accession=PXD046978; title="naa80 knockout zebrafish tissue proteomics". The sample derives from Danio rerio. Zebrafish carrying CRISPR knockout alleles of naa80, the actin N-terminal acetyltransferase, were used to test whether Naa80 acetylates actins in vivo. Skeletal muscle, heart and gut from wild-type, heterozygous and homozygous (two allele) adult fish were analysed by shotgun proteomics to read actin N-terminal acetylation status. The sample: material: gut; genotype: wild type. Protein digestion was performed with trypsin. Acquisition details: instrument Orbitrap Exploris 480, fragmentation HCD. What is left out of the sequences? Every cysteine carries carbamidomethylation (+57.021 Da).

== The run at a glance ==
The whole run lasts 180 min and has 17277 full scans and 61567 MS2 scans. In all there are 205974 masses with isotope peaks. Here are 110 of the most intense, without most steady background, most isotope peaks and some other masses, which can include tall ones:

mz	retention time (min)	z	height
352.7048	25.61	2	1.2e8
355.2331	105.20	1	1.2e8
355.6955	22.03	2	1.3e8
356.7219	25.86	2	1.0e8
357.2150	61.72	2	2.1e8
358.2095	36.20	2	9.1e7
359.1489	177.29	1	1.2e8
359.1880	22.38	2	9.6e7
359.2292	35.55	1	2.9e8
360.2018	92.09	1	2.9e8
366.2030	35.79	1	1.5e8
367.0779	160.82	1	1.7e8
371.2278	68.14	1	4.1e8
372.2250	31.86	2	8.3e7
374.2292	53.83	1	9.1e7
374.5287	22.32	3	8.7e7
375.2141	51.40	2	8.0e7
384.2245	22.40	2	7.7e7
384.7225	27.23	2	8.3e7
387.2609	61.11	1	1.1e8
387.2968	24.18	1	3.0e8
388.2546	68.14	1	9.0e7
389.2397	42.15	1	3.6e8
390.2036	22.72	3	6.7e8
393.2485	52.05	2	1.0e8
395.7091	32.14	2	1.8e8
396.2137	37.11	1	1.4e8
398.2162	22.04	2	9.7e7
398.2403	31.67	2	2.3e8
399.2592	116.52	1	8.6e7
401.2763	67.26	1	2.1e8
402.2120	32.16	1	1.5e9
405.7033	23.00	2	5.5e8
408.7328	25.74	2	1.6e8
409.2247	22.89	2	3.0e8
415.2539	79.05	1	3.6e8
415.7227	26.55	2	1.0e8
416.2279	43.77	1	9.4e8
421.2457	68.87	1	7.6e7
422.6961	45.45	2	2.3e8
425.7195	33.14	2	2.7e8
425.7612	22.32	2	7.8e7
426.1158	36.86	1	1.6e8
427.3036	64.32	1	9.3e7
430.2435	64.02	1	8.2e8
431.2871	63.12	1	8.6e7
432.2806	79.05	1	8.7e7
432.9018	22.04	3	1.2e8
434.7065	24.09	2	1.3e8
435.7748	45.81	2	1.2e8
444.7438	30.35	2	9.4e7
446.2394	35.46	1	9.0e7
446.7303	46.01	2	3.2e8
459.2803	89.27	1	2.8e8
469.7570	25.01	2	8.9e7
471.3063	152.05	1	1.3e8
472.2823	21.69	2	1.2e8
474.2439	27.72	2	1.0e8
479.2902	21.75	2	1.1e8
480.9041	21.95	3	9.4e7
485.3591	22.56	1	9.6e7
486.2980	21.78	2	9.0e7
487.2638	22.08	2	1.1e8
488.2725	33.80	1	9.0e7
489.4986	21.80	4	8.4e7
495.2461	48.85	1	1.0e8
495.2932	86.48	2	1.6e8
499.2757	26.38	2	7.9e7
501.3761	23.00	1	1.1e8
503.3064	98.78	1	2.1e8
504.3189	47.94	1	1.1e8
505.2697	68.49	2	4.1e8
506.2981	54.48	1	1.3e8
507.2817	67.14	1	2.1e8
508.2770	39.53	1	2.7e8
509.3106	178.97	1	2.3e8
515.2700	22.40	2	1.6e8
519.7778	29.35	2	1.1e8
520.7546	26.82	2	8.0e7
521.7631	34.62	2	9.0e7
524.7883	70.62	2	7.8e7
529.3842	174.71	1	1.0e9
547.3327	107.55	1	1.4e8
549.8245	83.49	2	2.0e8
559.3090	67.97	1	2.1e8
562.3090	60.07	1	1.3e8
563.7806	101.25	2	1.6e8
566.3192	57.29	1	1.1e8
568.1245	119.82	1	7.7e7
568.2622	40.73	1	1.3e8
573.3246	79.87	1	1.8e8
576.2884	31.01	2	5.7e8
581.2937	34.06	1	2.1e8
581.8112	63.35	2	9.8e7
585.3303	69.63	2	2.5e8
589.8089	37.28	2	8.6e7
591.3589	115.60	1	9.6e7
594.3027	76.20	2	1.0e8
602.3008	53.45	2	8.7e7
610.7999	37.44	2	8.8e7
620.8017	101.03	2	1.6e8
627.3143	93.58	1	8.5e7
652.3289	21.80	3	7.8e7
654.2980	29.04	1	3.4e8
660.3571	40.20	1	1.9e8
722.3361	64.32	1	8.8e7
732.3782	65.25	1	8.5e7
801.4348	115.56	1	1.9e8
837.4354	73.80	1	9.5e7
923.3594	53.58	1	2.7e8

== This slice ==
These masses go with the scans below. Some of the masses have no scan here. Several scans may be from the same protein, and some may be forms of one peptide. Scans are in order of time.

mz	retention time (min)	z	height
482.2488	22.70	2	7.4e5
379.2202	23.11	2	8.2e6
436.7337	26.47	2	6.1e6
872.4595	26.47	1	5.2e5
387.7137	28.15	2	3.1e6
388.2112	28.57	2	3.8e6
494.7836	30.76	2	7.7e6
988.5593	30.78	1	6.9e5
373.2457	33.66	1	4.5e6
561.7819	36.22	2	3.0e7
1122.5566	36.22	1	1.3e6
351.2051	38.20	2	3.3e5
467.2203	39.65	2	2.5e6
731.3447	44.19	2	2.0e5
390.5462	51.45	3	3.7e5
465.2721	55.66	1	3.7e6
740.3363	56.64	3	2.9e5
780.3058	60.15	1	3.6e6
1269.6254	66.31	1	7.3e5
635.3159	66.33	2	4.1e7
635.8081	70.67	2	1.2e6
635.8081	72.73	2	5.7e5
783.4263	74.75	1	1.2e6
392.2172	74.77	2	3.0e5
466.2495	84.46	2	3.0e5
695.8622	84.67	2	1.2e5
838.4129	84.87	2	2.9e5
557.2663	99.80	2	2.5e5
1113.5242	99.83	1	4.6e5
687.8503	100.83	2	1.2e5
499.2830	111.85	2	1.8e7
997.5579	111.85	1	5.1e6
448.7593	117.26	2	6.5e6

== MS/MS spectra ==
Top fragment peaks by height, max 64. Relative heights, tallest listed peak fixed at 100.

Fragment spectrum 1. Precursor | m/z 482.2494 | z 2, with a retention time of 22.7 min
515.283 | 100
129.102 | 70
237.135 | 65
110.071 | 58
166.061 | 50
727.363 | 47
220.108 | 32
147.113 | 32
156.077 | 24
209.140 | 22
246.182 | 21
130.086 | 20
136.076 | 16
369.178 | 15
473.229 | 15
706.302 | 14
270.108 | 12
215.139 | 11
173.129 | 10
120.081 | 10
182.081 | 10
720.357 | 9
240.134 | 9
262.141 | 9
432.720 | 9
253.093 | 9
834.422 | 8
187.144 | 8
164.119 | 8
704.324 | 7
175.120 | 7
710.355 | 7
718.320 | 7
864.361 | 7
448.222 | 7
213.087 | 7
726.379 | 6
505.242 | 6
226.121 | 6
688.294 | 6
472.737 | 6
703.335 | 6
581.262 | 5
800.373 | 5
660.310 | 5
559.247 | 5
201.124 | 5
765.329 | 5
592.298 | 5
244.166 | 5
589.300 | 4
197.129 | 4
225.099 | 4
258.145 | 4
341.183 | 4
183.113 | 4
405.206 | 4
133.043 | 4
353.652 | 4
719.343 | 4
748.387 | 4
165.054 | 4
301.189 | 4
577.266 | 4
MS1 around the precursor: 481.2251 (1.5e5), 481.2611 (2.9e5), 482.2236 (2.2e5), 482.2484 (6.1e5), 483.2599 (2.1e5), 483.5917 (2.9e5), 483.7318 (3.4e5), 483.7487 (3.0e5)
Peak labels:
ion	m/z
y1	147.113
y2	246.182
y5	515.283
y5(2+)	258.145
y7	727.363
y8(2+)	432.720
b2	237.135
b7	718.320
y1-H2O	129.102
y1-NH3	130.086
a2	209.140
internal-PD	213.087
internal-DPG	270.108
internal-PGDV	369.178
internal-PDPGDV	581.262
immonium H	110.071
Call: VHPDPGDVK
Probability correct: 98%

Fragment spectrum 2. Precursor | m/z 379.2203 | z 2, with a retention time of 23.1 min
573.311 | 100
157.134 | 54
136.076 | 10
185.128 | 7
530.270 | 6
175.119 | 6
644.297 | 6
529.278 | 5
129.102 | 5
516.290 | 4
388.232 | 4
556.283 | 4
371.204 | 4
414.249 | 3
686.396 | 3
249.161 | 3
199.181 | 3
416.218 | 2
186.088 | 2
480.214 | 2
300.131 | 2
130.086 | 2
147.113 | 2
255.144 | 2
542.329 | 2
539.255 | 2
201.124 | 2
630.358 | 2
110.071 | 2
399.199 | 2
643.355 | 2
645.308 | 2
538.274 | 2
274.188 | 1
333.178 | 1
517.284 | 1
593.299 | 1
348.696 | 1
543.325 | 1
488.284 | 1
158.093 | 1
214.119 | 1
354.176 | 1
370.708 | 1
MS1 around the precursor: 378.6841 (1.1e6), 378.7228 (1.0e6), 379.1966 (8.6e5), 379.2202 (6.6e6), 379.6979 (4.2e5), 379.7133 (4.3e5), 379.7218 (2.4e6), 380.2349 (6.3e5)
Peak labels:
ion	m/z
y1	175.119
y2	274.188
y3	388.232
y4	516.290
y5	573.311
y6	686.396
b2	185.128
y1-NH3	158.093
y3-NH3	371.204
y5-NH3	556.283
a2	157.134
p-NH3(2+)	370.708
internal-GQ	186.088
internal-NV	214.119
internal-GQN	300.131
internal-GQNV	399.199
Call: AIGQNVR
Probability correct: 99%

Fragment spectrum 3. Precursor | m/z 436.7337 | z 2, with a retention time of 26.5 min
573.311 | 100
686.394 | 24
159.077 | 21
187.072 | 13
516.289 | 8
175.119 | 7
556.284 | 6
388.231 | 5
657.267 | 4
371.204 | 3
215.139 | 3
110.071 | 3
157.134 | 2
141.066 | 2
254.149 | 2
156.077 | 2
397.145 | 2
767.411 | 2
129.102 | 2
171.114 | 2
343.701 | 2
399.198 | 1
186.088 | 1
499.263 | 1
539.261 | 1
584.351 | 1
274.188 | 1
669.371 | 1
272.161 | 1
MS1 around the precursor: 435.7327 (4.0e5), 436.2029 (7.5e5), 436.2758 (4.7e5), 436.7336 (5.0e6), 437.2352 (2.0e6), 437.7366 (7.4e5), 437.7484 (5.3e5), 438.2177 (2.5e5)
Relative to scan 2, the neutral mass is about 115.03 Da heavier. Shared peaks include scan 2's y1, y2, y3, y4, y5 and y6.
Peak labels:
ion	m/z
y1	175.119
y2	274.188
y3	388.231
y4	516.289
y5	573.311
y6	686.394
y6(2+)	343.701
b2	187.072
y3-NH3	371.204
y4-NH3	499.263
y5-NH3	556.284
y6-NH3	669.371
a2	159.077
a3	272.161
internal-IG	171.114
internal-GQ	186.088
internal-GQNV	399.198
Call: DAIGQNVR
Probability correct: 99%

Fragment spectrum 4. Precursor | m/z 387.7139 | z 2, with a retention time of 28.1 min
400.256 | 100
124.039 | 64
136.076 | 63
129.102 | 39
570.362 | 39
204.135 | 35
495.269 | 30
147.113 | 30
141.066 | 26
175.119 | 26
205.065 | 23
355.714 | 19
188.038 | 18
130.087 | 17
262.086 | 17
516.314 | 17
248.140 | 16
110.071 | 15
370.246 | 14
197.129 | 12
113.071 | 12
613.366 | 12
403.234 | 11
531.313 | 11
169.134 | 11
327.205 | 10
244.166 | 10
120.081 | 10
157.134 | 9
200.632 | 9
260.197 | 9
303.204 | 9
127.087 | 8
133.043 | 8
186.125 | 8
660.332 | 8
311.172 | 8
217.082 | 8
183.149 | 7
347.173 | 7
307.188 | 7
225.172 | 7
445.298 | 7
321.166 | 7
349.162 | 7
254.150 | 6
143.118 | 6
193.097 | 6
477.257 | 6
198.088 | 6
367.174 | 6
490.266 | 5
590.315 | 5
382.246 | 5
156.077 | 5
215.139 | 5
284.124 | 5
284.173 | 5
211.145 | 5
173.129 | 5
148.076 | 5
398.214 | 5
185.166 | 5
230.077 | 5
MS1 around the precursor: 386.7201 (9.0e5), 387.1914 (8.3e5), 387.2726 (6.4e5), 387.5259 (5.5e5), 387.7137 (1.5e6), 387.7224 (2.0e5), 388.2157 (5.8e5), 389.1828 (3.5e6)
Peak labels:
ion	m/z
y1	147.113
y2	204.135
y3	303.204
y4	400.256
y4(2+)	200.632
y6	570.362
b2	205.065
b3	262.086
y1-H2O	129.102
y1-NH3	130.087
y2-H2O	186.125
y4-H2O	382.246
b2-CH4SO	141.066
b3-CH4SO	198.088
b4-CH4SO	311.172
p-CH4SO(2+)	355.714
internal-PVG	254.150
Call: GM(ox)GIPVGK
Probability correct: 99%

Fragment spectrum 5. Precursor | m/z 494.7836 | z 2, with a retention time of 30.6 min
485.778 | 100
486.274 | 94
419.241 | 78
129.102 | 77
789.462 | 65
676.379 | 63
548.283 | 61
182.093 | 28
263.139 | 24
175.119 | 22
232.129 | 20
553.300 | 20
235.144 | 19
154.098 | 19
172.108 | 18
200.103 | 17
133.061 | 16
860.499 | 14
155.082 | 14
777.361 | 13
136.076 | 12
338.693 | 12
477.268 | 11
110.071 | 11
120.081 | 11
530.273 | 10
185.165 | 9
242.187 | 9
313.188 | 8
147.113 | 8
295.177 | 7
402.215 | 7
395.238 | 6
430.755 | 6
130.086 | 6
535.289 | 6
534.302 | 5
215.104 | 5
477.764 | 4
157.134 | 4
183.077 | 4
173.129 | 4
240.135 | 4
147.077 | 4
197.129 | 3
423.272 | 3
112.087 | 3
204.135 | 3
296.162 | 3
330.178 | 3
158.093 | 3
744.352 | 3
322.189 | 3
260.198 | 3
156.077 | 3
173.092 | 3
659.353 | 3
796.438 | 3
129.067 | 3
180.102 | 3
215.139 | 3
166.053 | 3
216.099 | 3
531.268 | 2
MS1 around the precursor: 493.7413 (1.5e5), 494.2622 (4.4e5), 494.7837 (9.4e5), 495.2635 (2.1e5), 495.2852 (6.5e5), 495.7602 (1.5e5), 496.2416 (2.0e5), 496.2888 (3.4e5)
Peak labels:
ion	m/z
y1	175.119
y2	322.189
y3	419.241
y4	548.283
y5	676.379
y5(2+)	338.693
y6	789.462
y6(2+)	395.238
y7	860.499
y7(2+)	430.755
b2	200.103
b3	313.188
y1-NH3	158.093
y3-NH3	402.215
y4-H2O	530.273
y5-NH3	659.353
y5-NH3(2+)	330.178
b2-H2O	182.093
b2-NH3	183.077
b3-H2O	295.177
b3-NH3	296.162
b4-H2O	423.272
b5-NH3	553.300
b7-H2O	796.438
a2	172.108
p-H2O(2+)	485.778
p-NH3(2+)	486.274
internal-LK	242.187
immonium R-NH3	112.087
immonium F	120.081
Call: QALKEPFR
Probability correct: 99%

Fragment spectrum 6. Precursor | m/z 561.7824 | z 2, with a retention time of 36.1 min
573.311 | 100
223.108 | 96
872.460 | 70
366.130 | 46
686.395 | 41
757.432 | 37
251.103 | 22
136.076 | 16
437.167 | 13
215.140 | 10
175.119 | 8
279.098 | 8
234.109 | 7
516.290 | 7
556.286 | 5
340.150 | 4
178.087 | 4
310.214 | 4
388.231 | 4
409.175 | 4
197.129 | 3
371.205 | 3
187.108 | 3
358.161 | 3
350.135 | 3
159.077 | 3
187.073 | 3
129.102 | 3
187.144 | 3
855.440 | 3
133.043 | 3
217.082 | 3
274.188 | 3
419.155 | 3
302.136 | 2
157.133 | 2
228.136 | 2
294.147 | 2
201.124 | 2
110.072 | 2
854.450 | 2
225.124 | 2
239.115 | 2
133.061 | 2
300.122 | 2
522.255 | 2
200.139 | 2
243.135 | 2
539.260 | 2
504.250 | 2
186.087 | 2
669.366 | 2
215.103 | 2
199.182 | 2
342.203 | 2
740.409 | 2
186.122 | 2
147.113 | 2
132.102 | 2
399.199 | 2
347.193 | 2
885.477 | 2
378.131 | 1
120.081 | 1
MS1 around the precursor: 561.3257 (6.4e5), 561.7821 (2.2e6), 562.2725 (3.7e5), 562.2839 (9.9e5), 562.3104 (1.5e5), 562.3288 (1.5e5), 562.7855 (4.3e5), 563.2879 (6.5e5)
Against scan 3, the neutral mass is about 250.10 Da heavier. The peaks in common include that scan's y1, y2, y3, y4, y5 and y6. Moved by the same mass: that scan's b2 to 437.167 (b4 here).
Peak labels:
ion	m/z
y1	175.119
y2	274.188
y3	388.231
y4	516.290
y5	573.311
y6	686.395
y7	757.432
y8	872.460
b2	251.103
b3	366.130
b4	437.167
y3-NH3	371.205
y5-NH3	556.286
y6-NH3	669.366
y7-NH3	740.409
y8-H2O	854.450
y8-NH3	855.440
b4-H2O	419.155
a2	223.108
a4	409.175
internal-DA-CO	159.077
internal-GQ	186.087
internal-DA	187.073
internal-YD	279.098
internal-YDA	350.135
internal-GQNV	399.199
immonium Y	136.076
Call: SYDAIGQNVR
Probability correct: 99%

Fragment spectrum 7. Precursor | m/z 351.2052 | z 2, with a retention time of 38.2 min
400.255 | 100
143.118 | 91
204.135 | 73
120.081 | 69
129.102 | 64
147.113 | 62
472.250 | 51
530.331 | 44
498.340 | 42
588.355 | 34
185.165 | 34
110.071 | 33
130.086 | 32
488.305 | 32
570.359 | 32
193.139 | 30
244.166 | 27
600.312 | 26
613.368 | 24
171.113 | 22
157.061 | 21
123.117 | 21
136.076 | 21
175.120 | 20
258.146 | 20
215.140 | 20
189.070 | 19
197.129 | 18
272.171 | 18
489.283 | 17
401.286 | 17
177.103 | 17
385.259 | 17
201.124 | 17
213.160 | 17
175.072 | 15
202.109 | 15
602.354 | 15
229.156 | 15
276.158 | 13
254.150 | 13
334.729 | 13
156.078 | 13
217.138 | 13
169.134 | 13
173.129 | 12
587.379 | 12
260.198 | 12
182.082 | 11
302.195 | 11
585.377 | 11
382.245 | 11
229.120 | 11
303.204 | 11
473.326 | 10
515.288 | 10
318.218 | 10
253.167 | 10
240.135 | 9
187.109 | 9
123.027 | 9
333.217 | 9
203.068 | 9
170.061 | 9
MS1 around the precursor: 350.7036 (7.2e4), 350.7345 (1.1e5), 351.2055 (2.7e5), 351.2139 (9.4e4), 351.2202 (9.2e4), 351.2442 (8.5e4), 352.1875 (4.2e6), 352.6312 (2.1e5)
Compared with scan 4, the neutral mass is about 73.02 Da lighter. The peaks in common include scan 4's y1, y2, y3, y4 and y6. Shifted by that mass: scan 4's b3 to 189.070 (b2 here).
Peak labels:
ion	m/z
y1	147.113
y2	204.135
y3	303.204
y4	400.255
y6	570.359
b2	189.070
y1-H2O	129.102
y1-NH3	130.086
y2-NH3	187.109
y4-H2O	382.245
internal-PVG	254.150
Call: MGIPVGK
Probability correct: 99%

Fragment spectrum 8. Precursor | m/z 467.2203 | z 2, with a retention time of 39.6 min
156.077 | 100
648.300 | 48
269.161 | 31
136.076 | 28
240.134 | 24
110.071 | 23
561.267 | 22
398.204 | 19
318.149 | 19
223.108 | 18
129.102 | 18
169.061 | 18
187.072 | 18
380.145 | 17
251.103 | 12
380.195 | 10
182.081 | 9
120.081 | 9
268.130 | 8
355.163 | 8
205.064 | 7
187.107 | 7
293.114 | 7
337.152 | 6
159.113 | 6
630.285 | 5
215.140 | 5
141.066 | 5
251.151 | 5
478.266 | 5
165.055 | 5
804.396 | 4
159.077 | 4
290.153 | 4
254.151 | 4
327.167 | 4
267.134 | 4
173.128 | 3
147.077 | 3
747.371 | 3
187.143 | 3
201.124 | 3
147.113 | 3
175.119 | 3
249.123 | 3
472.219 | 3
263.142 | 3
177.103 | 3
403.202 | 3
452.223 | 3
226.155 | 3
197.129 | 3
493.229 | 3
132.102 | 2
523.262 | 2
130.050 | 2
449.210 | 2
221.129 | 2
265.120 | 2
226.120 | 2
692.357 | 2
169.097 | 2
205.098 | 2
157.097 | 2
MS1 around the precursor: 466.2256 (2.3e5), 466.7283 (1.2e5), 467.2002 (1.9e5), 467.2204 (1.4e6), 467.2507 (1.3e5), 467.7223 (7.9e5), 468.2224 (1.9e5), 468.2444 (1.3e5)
Peak labels:
ion	m/z
y1	156.077
y2	269.161
y3	398.204
y4	561.267
y5	648.300
y6	747.371
y7	804.396
b2	187.072
y2-H2O	251.151
y3-H2O	380.195
y5-H2O	630.285
b2-H2O	169.061
b3-H2O	268.130
b4-H2O	355.163
a2	159.077
internal-GV-CO	129.102
internal-GV	157.097
internal-VS-CO	159.113
internal-VS-H2O	169.097
internal-VS	187.107
internal-SY-CO	223.108
internal-SY	251.103
internal-YE-CO	265.120
internal-YE	293.114
internal-SYE	380.145
internal-SYEI	493.229
immonium H	110.071
immonium Y	136.076
Call: EGVSYEIH
Probability correct: 99%

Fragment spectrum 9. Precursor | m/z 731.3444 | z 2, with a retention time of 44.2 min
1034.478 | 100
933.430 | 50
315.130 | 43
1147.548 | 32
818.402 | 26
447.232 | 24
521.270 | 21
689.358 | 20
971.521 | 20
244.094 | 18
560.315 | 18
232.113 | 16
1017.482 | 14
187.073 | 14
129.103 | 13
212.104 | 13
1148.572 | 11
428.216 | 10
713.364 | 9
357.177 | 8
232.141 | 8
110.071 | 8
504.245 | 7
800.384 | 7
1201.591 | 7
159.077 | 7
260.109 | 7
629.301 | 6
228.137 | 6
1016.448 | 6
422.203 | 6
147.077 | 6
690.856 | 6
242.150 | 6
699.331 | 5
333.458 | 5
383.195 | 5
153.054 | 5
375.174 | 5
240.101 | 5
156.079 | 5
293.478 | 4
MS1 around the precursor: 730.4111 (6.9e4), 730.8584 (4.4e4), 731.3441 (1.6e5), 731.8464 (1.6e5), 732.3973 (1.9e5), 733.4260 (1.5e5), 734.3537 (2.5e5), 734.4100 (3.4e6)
Peak labels:
ion	m/z
y2	232.141
y4	447.232
y5	560.315
y6	689.358
y7	818.402
y8	933.430
y9	1034.478
b2	187.073
b3	315.130
b4	428.216
a2	159.077
internal-QL	242.150
internal-DQ	244.094
internal-DQL	357.177
Call: ADQLTDEELSQGR
Probability correct: 99%

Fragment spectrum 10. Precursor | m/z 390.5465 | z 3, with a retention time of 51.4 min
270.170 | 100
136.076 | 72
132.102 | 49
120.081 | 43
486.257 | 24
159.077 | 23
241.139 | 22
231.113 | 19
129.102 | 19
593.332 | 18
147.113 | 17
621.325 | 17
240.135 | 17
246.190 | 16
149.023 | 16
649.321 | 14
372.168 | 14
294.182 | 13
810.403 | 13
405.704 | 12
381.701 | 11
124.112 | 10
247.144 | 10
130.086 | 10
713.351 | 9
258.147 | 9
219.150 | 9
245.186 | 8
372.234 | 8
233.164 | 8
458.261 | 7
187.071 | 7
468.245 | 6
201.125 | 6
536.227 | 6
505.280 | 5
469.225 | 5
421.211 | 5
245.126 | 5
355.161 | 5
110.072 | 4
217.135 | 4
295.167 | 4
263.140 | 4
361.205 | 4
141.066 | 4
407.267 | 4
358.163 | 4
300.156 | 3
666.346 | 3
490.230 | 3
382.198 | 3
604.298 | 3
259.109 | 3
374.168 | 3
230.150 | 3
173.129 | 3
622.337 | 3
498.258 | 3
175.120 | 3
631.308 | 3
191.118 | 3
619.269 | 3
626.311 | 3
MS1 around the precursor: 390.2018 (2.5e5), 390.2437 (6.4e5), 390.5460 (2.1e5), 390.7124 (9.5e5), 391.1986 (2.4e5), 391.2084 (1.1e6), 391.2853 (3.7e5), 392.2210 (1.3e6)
Peak labels:
ion	m/z
y1	175.120
y3	498.258
y4	626.311
y5	713.351
y6	810.403
y6(2+)	405.704
b2	247.144
a2	219.150
immonium H	110.072
immonium F	120.081
Call: VFLPSQHWR
Probability correct: 90%

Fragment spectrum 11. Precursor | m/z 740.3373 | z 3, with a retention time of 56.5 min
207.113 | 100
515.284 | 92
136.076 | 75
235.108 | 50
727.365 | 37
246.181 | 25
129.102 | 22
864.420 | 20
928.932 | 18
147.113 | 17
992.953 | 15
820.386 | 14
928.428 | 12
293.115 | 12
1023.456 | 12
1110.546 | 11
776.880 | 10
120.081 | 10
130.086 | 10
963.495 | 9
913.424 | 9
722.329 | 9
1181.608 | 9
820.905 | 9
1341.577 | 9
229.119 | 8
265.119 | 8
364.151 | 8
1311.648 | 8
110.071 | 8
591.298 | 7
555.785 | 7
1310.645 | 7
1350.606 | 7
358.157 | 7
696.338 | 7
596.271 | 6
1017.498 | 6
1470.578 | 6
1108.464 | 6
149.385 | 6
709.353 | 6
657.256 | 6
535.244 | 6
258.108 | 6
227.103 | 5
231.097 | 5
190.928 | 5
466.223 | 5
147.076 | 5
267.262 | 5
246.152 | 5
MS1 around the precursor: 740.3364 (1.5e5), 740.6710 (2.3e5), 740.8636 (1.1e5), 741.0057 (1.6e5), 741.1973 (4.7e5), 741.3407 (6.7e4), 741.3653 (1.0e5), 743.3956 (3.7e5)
Compared with scan 1, the neutral mass is about 1255.51 Da heavier. Shared peaks include scan 1's y1, y2, y5 and y7.
Peak labels:
ion	m/z
y1	147.113
y2	246.181
y5	515.284
y7	727.365
y8	864.420
y9	963.495
y10	1110.546
y10(2+)	555.785
y11	1181.608
y11(2+)	591.298
y12	1310.645
y14(2+)	776.880
y15(2+)	820.386
y17(2+)	928.428
y18(2+)	992.953
b2	235.108
b3	364.151
y1-H2O	129.102
y1-NH3	130.086
y7-H2O	709.353
a2	207.113
internal-ET	231.097
internal-QE	258.108
internal-YE-CO	265.119
internal-YE	293.115
immonium H	110.071
immonium F	120.081
immonium Y	136.076
y17(2+) 13C	928.932
y12 13C	1311.648
Call: AYETDSNQEAFVHPDPGDVK
Probability correct: 99%

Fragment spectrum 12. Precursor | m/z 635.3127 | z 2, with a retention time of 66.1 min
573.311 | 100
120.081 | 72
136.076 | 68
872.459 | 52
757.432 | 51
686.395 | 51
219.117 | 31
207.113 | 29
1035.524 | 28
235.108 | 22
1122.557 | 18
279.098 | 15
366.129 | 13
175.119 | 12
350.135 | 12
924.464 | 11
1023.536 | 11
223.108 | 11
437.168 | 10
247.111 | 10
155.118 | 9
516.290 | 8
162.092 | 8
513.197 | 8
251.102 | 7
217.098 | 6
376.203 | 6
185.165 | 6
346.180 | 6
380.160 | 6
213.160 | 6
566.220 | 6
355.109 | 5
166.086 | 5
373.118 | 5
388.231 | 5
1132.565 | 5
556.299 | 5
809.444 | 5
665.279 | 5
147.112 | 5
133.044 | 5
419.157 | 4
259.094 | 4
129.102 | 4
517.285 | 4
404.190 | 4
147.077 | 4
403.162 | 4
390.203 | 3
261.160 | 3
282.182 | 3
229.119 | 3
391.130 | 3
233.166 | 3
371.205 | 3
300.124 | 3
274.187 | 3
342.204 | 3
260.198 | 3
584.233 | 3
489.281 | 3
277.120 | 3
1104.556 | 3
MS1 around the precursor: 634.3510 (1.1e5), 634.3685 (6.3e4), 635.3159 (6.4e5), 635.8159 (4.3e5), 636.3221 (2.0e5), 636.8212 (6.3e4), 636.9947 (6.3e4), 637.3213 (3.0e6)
Compared with scan 6, the neutral mass is about 147.06 Da heavier. Shared peaks include scan 6's y1, y2, y3, y4, y5, y6, y7 and y8. Moved by the same mass: scan 6's b3 to 513.197 (b4 here), b4 to 584.233 (b5 here).
Peak labels:
ion	m/z
y1	175.119
y2	274.187
y3	388.231
y4	516.290
y5	573.311
y6	686.395
y7	757.432
y8	872.459
y9	1035.524
y10	1122.557
b2	235.108
b4	513.197
b5	584.233
y3-NH3	371.205
b2-H2O	217.098
b3-H2O	380.160
b5-H2O	566.220
a2	207.113
internal-SY-CO	223.108
internal-SY	251.102
internal-YD	279.098
internal-YDA	350.135
internal-SYD	366.129
internal-SYDA	437.168
immonium F	120.081
immonium Y	136.076
Call: FSYDAIGQNVR
Probability correct: 90%
Probable second peptide in the scan: M(ox)VVDSAYEVIK, charge 2, m/z 635.32; its peaks: y1 147.112, b2 247.111, y2 260.198, b3 346.180, y7 809.444, y8 924.464, y9 1023.536

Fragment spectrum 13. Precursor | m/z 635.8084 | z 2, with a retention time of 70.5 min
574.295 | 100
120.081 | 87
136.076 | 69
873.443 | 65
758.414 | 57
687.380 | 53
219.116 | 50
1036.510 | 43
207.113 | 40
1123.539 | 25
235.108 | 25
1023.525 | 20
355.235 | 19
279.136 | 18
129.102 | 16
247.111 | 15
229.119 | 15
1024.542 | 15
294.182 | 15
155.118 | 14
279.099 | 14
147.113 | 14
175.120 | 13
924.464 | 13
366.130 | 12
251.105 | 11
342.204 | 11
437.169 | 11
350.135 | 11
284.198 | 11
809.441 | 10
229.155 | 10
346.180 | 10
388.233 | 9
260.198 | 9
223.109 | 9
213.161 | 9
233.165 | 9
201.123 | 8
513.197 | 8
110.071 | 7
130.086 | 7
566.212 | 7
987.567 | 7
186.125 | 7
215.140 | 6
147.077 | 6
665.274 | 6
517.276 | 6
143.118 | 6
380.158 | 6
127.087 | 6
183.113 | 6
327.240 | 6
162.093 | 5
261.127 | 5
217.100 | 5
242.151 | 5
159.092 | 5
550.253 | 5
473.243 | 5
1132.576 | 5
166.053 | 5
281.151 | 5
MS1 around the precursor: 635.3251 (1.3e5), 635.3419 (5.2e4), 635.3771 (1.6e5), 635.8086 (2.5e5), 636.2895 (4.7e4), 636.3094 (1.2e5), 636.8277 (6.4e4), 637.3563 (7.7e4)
Against scan 12, the neutral mass is about 0.99 Da heavier. Recurring here: that scan's b2, b4, y1 and y3. Shifted by that mass: that scan's y4 to 517.276, y5 to 574.295, y6 to 687.380, y7 to 758.414, y8 to 873.443.
Peak labels:
ion	m/z
y1	175.120
y3	388.233
y4	517.276
y5	574.295
y6	687.380
y7	758.414
y8	873.443
y9	1036.510
y10	1123.539
b2	235.108
b4	513.197
y5-NH3(2+)	279.136
b2-H2O	217.100
b3-H2O	380.158
a2	207.113
internal-SY-CO	223.109
internal-AIG	242.151
internal-SY	251.105
internal-YD	279.099
internal-YDA	350.135
internal-SYD	366.130
internal-SYDA	437.169
immonium F	120.081
immonium Y	136.076
Call: FSYDAIGQ(deam)NVR
Probability correct: 95%

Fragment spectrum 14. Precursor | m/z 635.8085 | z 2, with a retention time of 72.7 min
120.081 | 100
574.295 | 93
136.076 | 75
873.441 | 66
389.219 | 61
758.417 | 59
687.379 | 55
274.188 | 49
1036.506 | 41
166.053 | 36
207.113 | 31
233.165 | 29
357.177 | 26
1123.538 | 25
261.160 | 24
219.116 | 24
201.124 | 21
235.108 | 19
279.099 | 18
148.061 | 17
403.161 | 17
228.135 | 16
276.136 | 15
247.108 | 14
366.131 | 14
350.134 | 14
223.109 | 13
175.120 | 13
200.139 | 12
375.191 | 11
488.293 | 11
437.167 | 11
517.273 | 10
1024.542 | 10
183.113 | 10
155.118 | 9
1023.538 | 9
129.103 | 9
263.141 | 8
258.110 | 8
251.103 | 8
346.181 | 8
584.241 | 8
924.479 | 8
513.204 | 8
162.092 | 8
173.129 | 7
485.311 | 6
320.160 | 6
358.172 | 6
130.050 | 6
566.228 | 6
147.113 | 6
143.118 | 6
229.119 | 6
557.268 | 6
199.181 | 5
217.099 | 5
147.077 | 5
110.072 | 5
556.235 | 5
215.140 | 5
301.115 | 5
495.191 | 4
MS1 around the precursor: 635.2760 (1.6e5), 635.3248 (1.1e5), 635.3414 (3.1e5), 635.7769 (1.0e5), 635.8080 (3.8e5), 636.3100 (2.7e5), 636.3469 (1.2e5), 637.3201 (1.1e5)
The same precursor as scan 13, but 2 min later. A modification may sit on another residue here, which would move the fragments between the two sites. The peaks in common include that scan's y1, y4, y5, y6, y7, y8, y9 and y10.
Peak labels:
ion	m/z
y1	175.120
y2	274.188
y3	389.219
y4	517.273
y5	574.295
y6	687.379
y7	758.417
y8	873.441
y9	1036.506
y10	1123.538
b2	235.108
b4	513.204
b5	584.241
y5-NH3	557.268
b2-H2O	217.099
b4-H2O	495.191
b5-H2O	566.228
a2	207.113
internal-SY-CO	223.109
internal-SY	251.103
internal-YD	279.099
internal-GQN(deam)	301.115
internal-YDA	350.134
internal-DAIG	357.177
internal-SYD	366.131
internal-SYDA	437.167
immonium F	120.081
immonium Y	136.076
Call: FSYDAIGQN(deam)VR
Probability correct: 98%

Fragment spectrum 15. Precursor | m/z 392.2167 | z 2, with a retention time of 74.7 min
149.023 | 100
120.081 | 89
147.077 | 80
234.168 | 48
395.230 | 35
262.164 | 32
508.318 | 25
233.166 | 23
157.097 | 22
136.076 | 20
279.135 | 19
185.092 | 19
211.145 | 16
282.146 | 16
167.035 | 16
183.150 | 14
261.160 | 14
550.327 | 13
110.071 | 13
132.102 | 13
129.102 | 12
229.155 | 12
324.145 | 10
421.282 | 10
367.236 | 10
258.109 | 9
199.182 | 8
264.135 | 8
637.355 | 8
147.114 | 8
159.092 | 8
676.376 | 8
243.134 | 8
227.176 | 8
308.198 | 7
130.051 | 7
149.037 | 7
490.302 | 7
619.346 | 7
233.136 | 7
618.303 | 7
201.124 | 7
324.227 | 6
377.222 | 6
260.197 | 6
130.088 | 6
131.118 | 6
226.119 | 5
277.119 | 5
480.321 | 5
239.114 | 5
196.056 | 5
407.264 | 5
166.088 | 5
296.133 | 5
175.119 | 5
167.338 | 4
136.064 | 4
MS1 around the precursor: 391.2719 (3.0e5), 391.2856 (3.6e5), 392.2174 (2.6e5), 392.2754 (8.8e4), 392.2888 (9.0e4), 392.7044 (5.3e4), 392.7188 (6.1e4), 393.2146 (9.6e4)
Peak labels:
ion	m/z
y2	147.077
b2	185.092
b3	282.146
b4	395.230
b5	508.318
b6	637.355
y3-H2O	258.109
b3-H2O	264.135
b4-H2O	377.222
b5-H2O	490.302
b6-H2O	619.346
a2	157.097
a4	367.236
a5	480.321
internal-PPL	308.198
internal-PLL	324.227
internal-PPLL	421.282
internal-PPLLE	550.327
Call: SPPLLEGA
Probability correct: 95%

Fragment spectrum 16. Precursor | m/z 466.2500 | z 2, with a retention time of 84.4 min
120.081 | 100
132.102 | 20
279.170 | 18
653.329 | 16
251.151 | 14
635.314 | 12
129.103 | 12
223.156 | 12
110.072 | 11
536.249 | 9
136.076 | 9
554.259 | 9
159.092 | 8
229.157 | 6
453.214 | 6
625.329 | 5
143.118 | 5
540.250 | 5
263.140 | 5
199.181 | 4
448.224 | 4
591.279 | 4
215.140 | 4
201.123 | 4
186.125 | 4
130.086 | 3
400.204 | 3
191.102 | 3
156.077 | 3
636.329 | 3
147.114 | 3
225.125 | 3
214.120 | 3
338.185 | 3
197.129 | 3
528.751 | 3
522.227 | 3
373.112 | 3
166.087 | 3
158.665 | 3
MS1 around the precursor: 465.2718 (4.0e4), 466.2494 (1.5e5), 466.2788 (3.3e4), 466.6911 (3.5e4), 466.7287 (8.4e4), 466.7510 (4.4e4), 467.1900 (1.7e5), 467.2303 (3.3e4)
Peak labels:
ion	m/z
y1	132.102
y2	279.170
b2	251.151
b3	338.185
b4	453.214
b5	554.259
b6	653.329
b5-H2O	536.249
b6-H2O	635.314
a2	223.156
a6	625.329
internal-IS	201.123
immonium H	110.072
immonium F	120.081
Call: HISDTVFL
Probability correct: 99%

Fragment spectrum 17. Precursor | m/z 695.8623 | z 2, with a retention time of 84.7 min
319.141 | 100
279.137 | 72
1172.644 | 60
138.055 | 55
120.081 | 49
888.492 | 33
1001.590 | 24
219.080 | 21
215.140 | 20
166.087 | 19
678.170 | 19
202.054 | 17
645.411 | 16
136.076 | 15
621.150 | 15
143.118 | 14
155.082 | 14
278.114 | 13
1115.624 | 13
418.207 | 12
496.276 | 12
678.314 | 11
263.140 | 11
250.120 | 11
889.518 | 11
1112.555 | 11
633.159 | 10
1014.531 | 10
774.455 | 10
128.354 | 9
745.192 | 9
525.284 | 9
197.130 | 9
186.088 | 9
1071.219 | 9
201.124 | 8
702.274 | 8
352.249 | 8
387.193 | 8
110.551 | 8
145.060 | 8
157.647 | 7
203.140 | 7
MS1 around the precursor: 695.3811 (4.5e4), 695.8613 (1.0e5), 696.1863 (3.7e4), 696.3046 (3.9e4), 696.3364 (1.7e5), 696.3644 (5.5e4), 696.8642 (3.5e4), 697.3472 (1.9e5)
Peak labels:
ion	m/z
y1	166.087
y5	645.411
y6	774.455
y7	888.492
y8	1001.590
y9	1115.624
y10	1172.644
b2	219.080
b10	1112.555
b2-CH4SO	155.082
immonium F	120.081
Call: AM(ox)GNLNERPIIF
Probability correct: 99%

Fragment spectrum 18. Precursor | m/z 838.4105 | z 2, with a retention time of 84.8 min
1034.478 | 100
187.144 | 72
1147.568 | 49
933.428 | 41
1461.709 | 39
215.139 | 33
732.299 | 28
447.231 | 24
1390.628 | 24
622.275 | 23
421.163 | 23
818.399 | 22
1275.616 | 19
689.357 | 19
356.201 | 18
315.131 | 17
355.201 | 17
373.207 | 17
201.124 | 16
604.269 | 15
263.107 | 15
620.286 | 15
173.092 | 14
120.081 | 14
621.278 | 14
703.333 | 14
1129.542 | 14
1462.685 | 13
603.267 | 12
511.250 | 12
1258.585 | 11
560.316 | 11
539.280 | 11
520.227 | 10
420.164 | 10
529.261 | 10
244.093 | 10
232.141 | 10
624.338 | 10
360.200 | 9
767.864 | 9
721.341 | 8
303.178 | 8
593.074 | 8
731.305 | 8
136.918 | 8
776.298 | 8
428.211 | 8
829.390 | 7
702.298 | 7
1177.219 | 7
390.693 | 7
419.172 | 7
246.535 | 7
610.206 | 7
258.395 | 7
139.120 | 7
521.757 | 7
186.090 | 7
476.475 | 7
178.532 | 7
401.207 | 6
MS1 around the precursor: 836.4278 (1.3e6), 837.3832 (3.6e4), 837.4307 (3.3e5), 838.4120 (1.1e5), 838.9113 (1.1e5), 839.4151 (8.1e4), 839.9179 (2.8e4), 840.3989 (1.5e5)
Relative to scan 9, this peptide measures about 214.13 Da heavier. Recurring here: that scan's y2, y4, y5, y6, y7, y8 and y9. Shifted by that mass: scan 9's b2 to 401.207 (b4 here), b3 to 529.261 (b5 here).
Peak labels:
ion	m/z
y2	232.141
y3	360.200
y4	447.231
y5	560.316
y6	689.357
y7	818.399
y8	933.428
y9	1034.478
y10	1147.568
y11	1275.616
y12	1390.628
b2	215.139
b4	401.207
b5	529.261
y10-H2O	1129.542
y11-NH3	1258.585
b5-H2O	511.250
b6-H2O	624.338
a2	187.144
a4	373.207
internal-LS	201.124
internal-DQ	244.093
internal-ADQ	315.131
Call: TLADQLTDEELSQGR
Probability correct: 99%

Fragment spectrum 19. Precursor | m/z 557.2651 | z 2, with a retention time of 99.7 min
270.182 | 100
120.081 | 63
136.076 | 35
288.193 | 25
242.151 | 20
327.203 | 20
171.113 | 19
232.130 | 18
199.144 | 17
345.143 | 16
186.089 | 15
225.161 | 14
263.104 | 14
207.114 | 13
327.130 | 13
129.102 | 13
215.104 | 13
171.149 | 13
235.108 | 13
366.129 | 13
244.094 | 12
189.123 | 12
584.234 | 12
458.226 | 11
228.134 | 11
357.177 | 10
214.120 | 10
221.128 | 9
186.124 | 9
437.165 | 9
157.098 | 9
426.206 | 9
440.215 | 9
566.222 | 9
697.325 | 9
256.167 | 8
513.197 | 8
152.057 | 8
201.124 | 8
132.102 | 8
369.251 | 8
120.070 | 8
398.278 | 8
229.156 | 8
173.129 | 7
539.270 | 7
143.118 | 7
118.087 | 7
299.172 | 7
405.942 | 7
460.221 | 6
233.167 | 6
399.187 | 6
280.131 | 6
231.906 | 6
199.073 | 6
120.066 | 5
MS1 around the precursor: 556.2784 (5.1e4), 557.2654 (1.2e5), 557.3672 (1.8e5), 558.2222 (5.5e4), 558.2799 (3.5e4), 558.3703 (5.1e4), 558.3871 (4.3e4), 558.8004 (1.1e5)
Against scan 12, the neutral mass is about 156.10 Da lighter. Recurring here: that scan's b2, b4 and b5. Moved by the same mass: scan 12's y2 to 118.087 (y1 here), y3 to 232.130 (y2 here).
Peak labels:
ion	m/z
y1	118.087
y2	232.130
b2	235.108
b4	513.197
b5	584.234
b6	697.325
y2-H2O	214.120
y2-NH3	215.104
b5-H2O	566.222
a2	207.114
internal-AIG	242.151
internal-IGQ	299.172
internal-DAIG	357.177
internal-SYD	366.129
internal-SYDA	437.165
immonium F	120.081
immonium Y	136.076
Call: FSYDAIGQNV
Probability correct: 90%

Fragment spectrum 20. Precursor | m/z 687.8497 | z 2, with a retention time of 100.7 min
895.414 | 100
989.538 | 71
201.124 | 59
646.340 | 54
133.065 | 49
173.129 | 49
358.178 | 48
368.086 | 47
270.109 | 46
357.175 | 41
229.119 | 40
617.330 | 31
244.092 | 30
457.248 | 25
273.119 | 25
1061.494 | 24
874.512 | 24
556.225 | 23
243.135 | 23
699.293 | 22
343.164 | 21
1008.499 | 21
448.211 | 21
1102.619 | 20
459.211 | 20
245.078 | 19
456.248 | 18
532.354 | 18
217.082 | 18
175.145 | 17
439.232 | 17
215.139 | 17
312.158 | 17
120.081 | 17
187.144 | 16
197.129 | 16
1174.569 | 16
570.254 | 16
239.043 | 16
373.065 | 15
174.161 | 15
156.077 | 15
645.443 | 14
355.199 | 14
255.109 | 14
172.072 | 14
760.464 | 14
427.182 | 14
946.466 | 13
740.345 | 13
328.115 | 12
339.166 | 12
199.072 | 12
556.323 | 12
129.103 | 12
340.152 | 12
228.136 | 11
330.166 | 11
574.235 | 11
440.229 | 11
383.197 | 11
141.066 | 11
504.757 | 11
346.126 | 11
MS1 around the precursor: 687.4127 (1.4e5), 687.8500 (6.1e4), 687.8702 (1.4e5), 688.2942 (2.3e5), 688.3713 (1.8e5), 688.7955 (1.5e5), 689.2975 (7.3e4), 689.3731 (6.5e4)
Peak labels:
ion	m/z
y6	646.340
y8	946.466
y9	1061.494
y10	1174.569
b2	201.124
y1-H2O	129.103
a2	173.129
Call: SILDNWPDTSVK
Probability correct: 90%

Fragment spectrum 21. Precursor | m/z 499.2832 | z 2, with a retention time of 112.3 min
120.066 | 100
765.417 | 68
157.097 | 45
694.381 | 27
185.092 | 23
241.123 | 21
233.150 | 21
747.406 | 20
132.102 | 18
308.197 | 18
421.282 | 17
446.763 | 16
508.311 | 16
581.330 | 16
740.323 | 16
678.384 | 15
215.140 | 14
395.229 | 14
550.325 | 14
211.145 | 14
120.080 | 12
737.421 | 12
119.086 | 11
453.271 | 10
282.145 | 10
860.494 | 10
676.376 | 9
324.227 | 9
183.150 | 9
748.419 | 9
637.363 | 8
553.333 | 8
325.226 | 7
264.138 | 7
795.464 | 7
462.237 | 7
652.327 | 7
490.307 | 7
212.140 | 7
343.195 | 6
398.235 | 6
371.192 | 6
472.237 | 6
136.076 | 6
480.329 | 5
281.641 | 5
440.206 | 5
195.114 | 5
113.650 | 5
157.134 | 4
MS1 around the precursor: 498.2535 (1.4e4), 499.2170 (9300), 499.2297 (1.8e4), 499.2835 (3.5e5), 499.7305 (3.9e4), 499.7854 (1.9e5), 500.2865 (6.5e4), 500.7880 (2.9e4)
Compared with scan 15, the neutral mass is about 214.13 Da heavier. Shared peaks include scan 15's b2, b3, b4, b5 and b6.
Peak labels:
ion	m/z
y1	120.066
y2	233.150
b2	185.092
b3	282.145
b4	395.229
b5	508.311
b6	637.363
b7	694.381
b8	765.417
y2-H2O	215.140
y4-H2O	343.195
y5-H2O	472.237
y8-H2O	795.464
b3-H2O	264.138
b5-H2O	490.307
b7-H2O	676.376
b8-H2O	747.406
b9-H2O	860.494
a2	157.097
a8	737.421
internal-PL-CO	183.150
internal-PP	195.114
internal-PL	211.145
internal-PPL	308.197
internal-PLL	324.227
internal-LEGA	371.192
internal-PPLL	421.282
internal-PLLE	453.271
internal-PPLLE	550.325
internal-PLLEGA	581.330
Call: SPPLLEGALT
Probability correct: 99%

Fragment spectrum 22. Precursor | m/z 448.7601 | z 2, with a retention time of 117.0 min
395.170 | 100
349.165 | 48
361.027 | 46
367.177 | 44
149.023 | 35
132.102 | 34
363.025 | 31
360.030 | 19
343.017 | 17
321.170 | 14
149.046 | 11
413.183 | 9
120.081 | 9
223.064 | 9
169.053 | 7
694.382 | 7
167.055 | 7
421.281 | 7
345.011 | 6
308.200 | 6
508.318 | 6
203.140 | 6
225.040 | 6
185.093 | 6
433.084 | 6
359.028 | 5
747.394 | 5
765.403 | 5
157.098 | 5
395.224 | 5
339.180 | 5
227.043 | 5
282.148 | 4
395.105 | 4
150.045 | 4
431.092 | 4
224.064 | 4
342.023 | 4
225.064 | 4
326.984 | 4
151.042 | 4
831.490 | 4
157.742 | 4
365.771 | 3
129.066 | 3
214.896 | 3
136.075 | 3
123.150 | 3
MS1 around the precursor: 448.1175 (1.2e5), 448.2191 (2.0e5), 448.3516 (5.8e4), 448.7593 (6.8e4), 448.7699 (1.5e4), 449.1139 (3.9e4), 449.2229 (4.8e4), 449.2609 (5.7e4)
Compared with scan 21, the neutral mass is about 101.05 Da lighter. The peaks in common include that scan's b2, b3, b4, b5, b7 and b8. Moved by the same mass: that scan's y2 to 132.102 (y1 here).
Peak labels:
ion	m/z
y1	132.102
y2	203.140
b2	185.093
b3	282.148
b4	395.224
b5	508.318
b7	694.382
b8	765.403
b8-H2O	747.394
a2	157.098
Call: SPPLLEGAL
Probability correct: 75%

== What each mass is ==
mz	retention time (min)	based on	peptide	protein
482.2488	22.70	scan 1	VHPDPGDVK	me2
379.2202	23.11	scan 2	AIGQNVR	epdl2
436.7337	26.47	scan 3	DAIGQNVR	epdl2
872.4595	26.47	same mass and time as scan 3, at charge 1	DAIGQNVR	epdl2
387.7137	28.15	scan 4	GM(ox)GIPVGK	me2
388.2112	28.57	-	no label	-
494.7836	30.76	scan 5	QALKEPFR	epdl2
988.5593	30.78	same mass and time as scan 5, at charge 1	QALKEPFR	epdl2
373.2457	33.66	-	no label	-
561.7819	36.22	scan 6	SYDAIGQNVR	epdl2
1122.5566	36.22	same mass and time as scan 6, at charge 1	SYDAIGQNVR	epdl2
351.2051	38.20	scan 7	MGIPVGK	me2
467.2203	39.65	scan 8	EGVSYEIH	epdl2
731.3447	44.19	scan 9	ADQLTDEELSQGR	me2
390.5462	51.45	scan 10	VFLPSQHWR	epdl2
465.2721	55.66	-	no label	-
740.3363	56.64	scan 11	AYETDSNQEAFVHPDPGDVK	me2
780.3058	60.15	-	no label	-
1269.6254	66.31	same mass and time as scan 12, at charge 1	FSYDAIGQNVR	epdl2
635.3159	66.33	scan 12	FSYDAIGQNVR	epdl2
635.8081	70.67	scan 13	FSYDAIGQ(deam)NVR	epdl2
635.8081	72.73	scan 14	FSYDAIGQN(deam)VR	epdl2
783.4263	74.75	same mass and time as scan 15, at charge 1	SPPLLEGA	epdl2
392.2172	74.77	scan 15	SPPLLEGA	epdl2
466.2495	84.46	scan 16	HISDTVFL	me2
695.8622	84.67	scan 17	AM(ox)GNLNERPIIF	me2
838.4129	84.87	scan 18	TLADQLTDEELSQGR	me2
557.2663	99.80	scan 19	FSYDAIGQNV	epdl2
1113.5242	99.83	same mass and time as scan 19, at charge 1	FSYDAIGQNV	epdl2
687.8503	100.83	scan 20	SILDNWPDTSVK	me2
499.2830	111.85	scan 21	SPPLLEGALT	epdl2
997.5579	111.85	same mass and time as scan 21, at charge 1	SPPLLEGALT	epdl2
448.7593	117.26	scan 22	SPPLLEGAL (uncertain)	epdl2, if the peptide is right

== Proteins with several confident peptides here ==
- Scans 1, 4, 7, 9, 11, 16, 17, 18 and 20: 9 peptides of NAD-dependent malic enzyme, mitochondrial isoform X1 (me2, A0AC58JIG3). These scans cover residues 145-156, 176-183, 355-374, 405-416, 484-491 and 496-510 of its 581 residues.
- Scans 2, 3, 5, 6, 8, 10, 12, 13, 14, 15, 19 and 21: 10 peptides of Ependymin (epdl2, F1R8R9). These scans cover residues 25-43, 48-58, 80-87 and 96-103 of its 213 residues. Scan 22 may belong here too.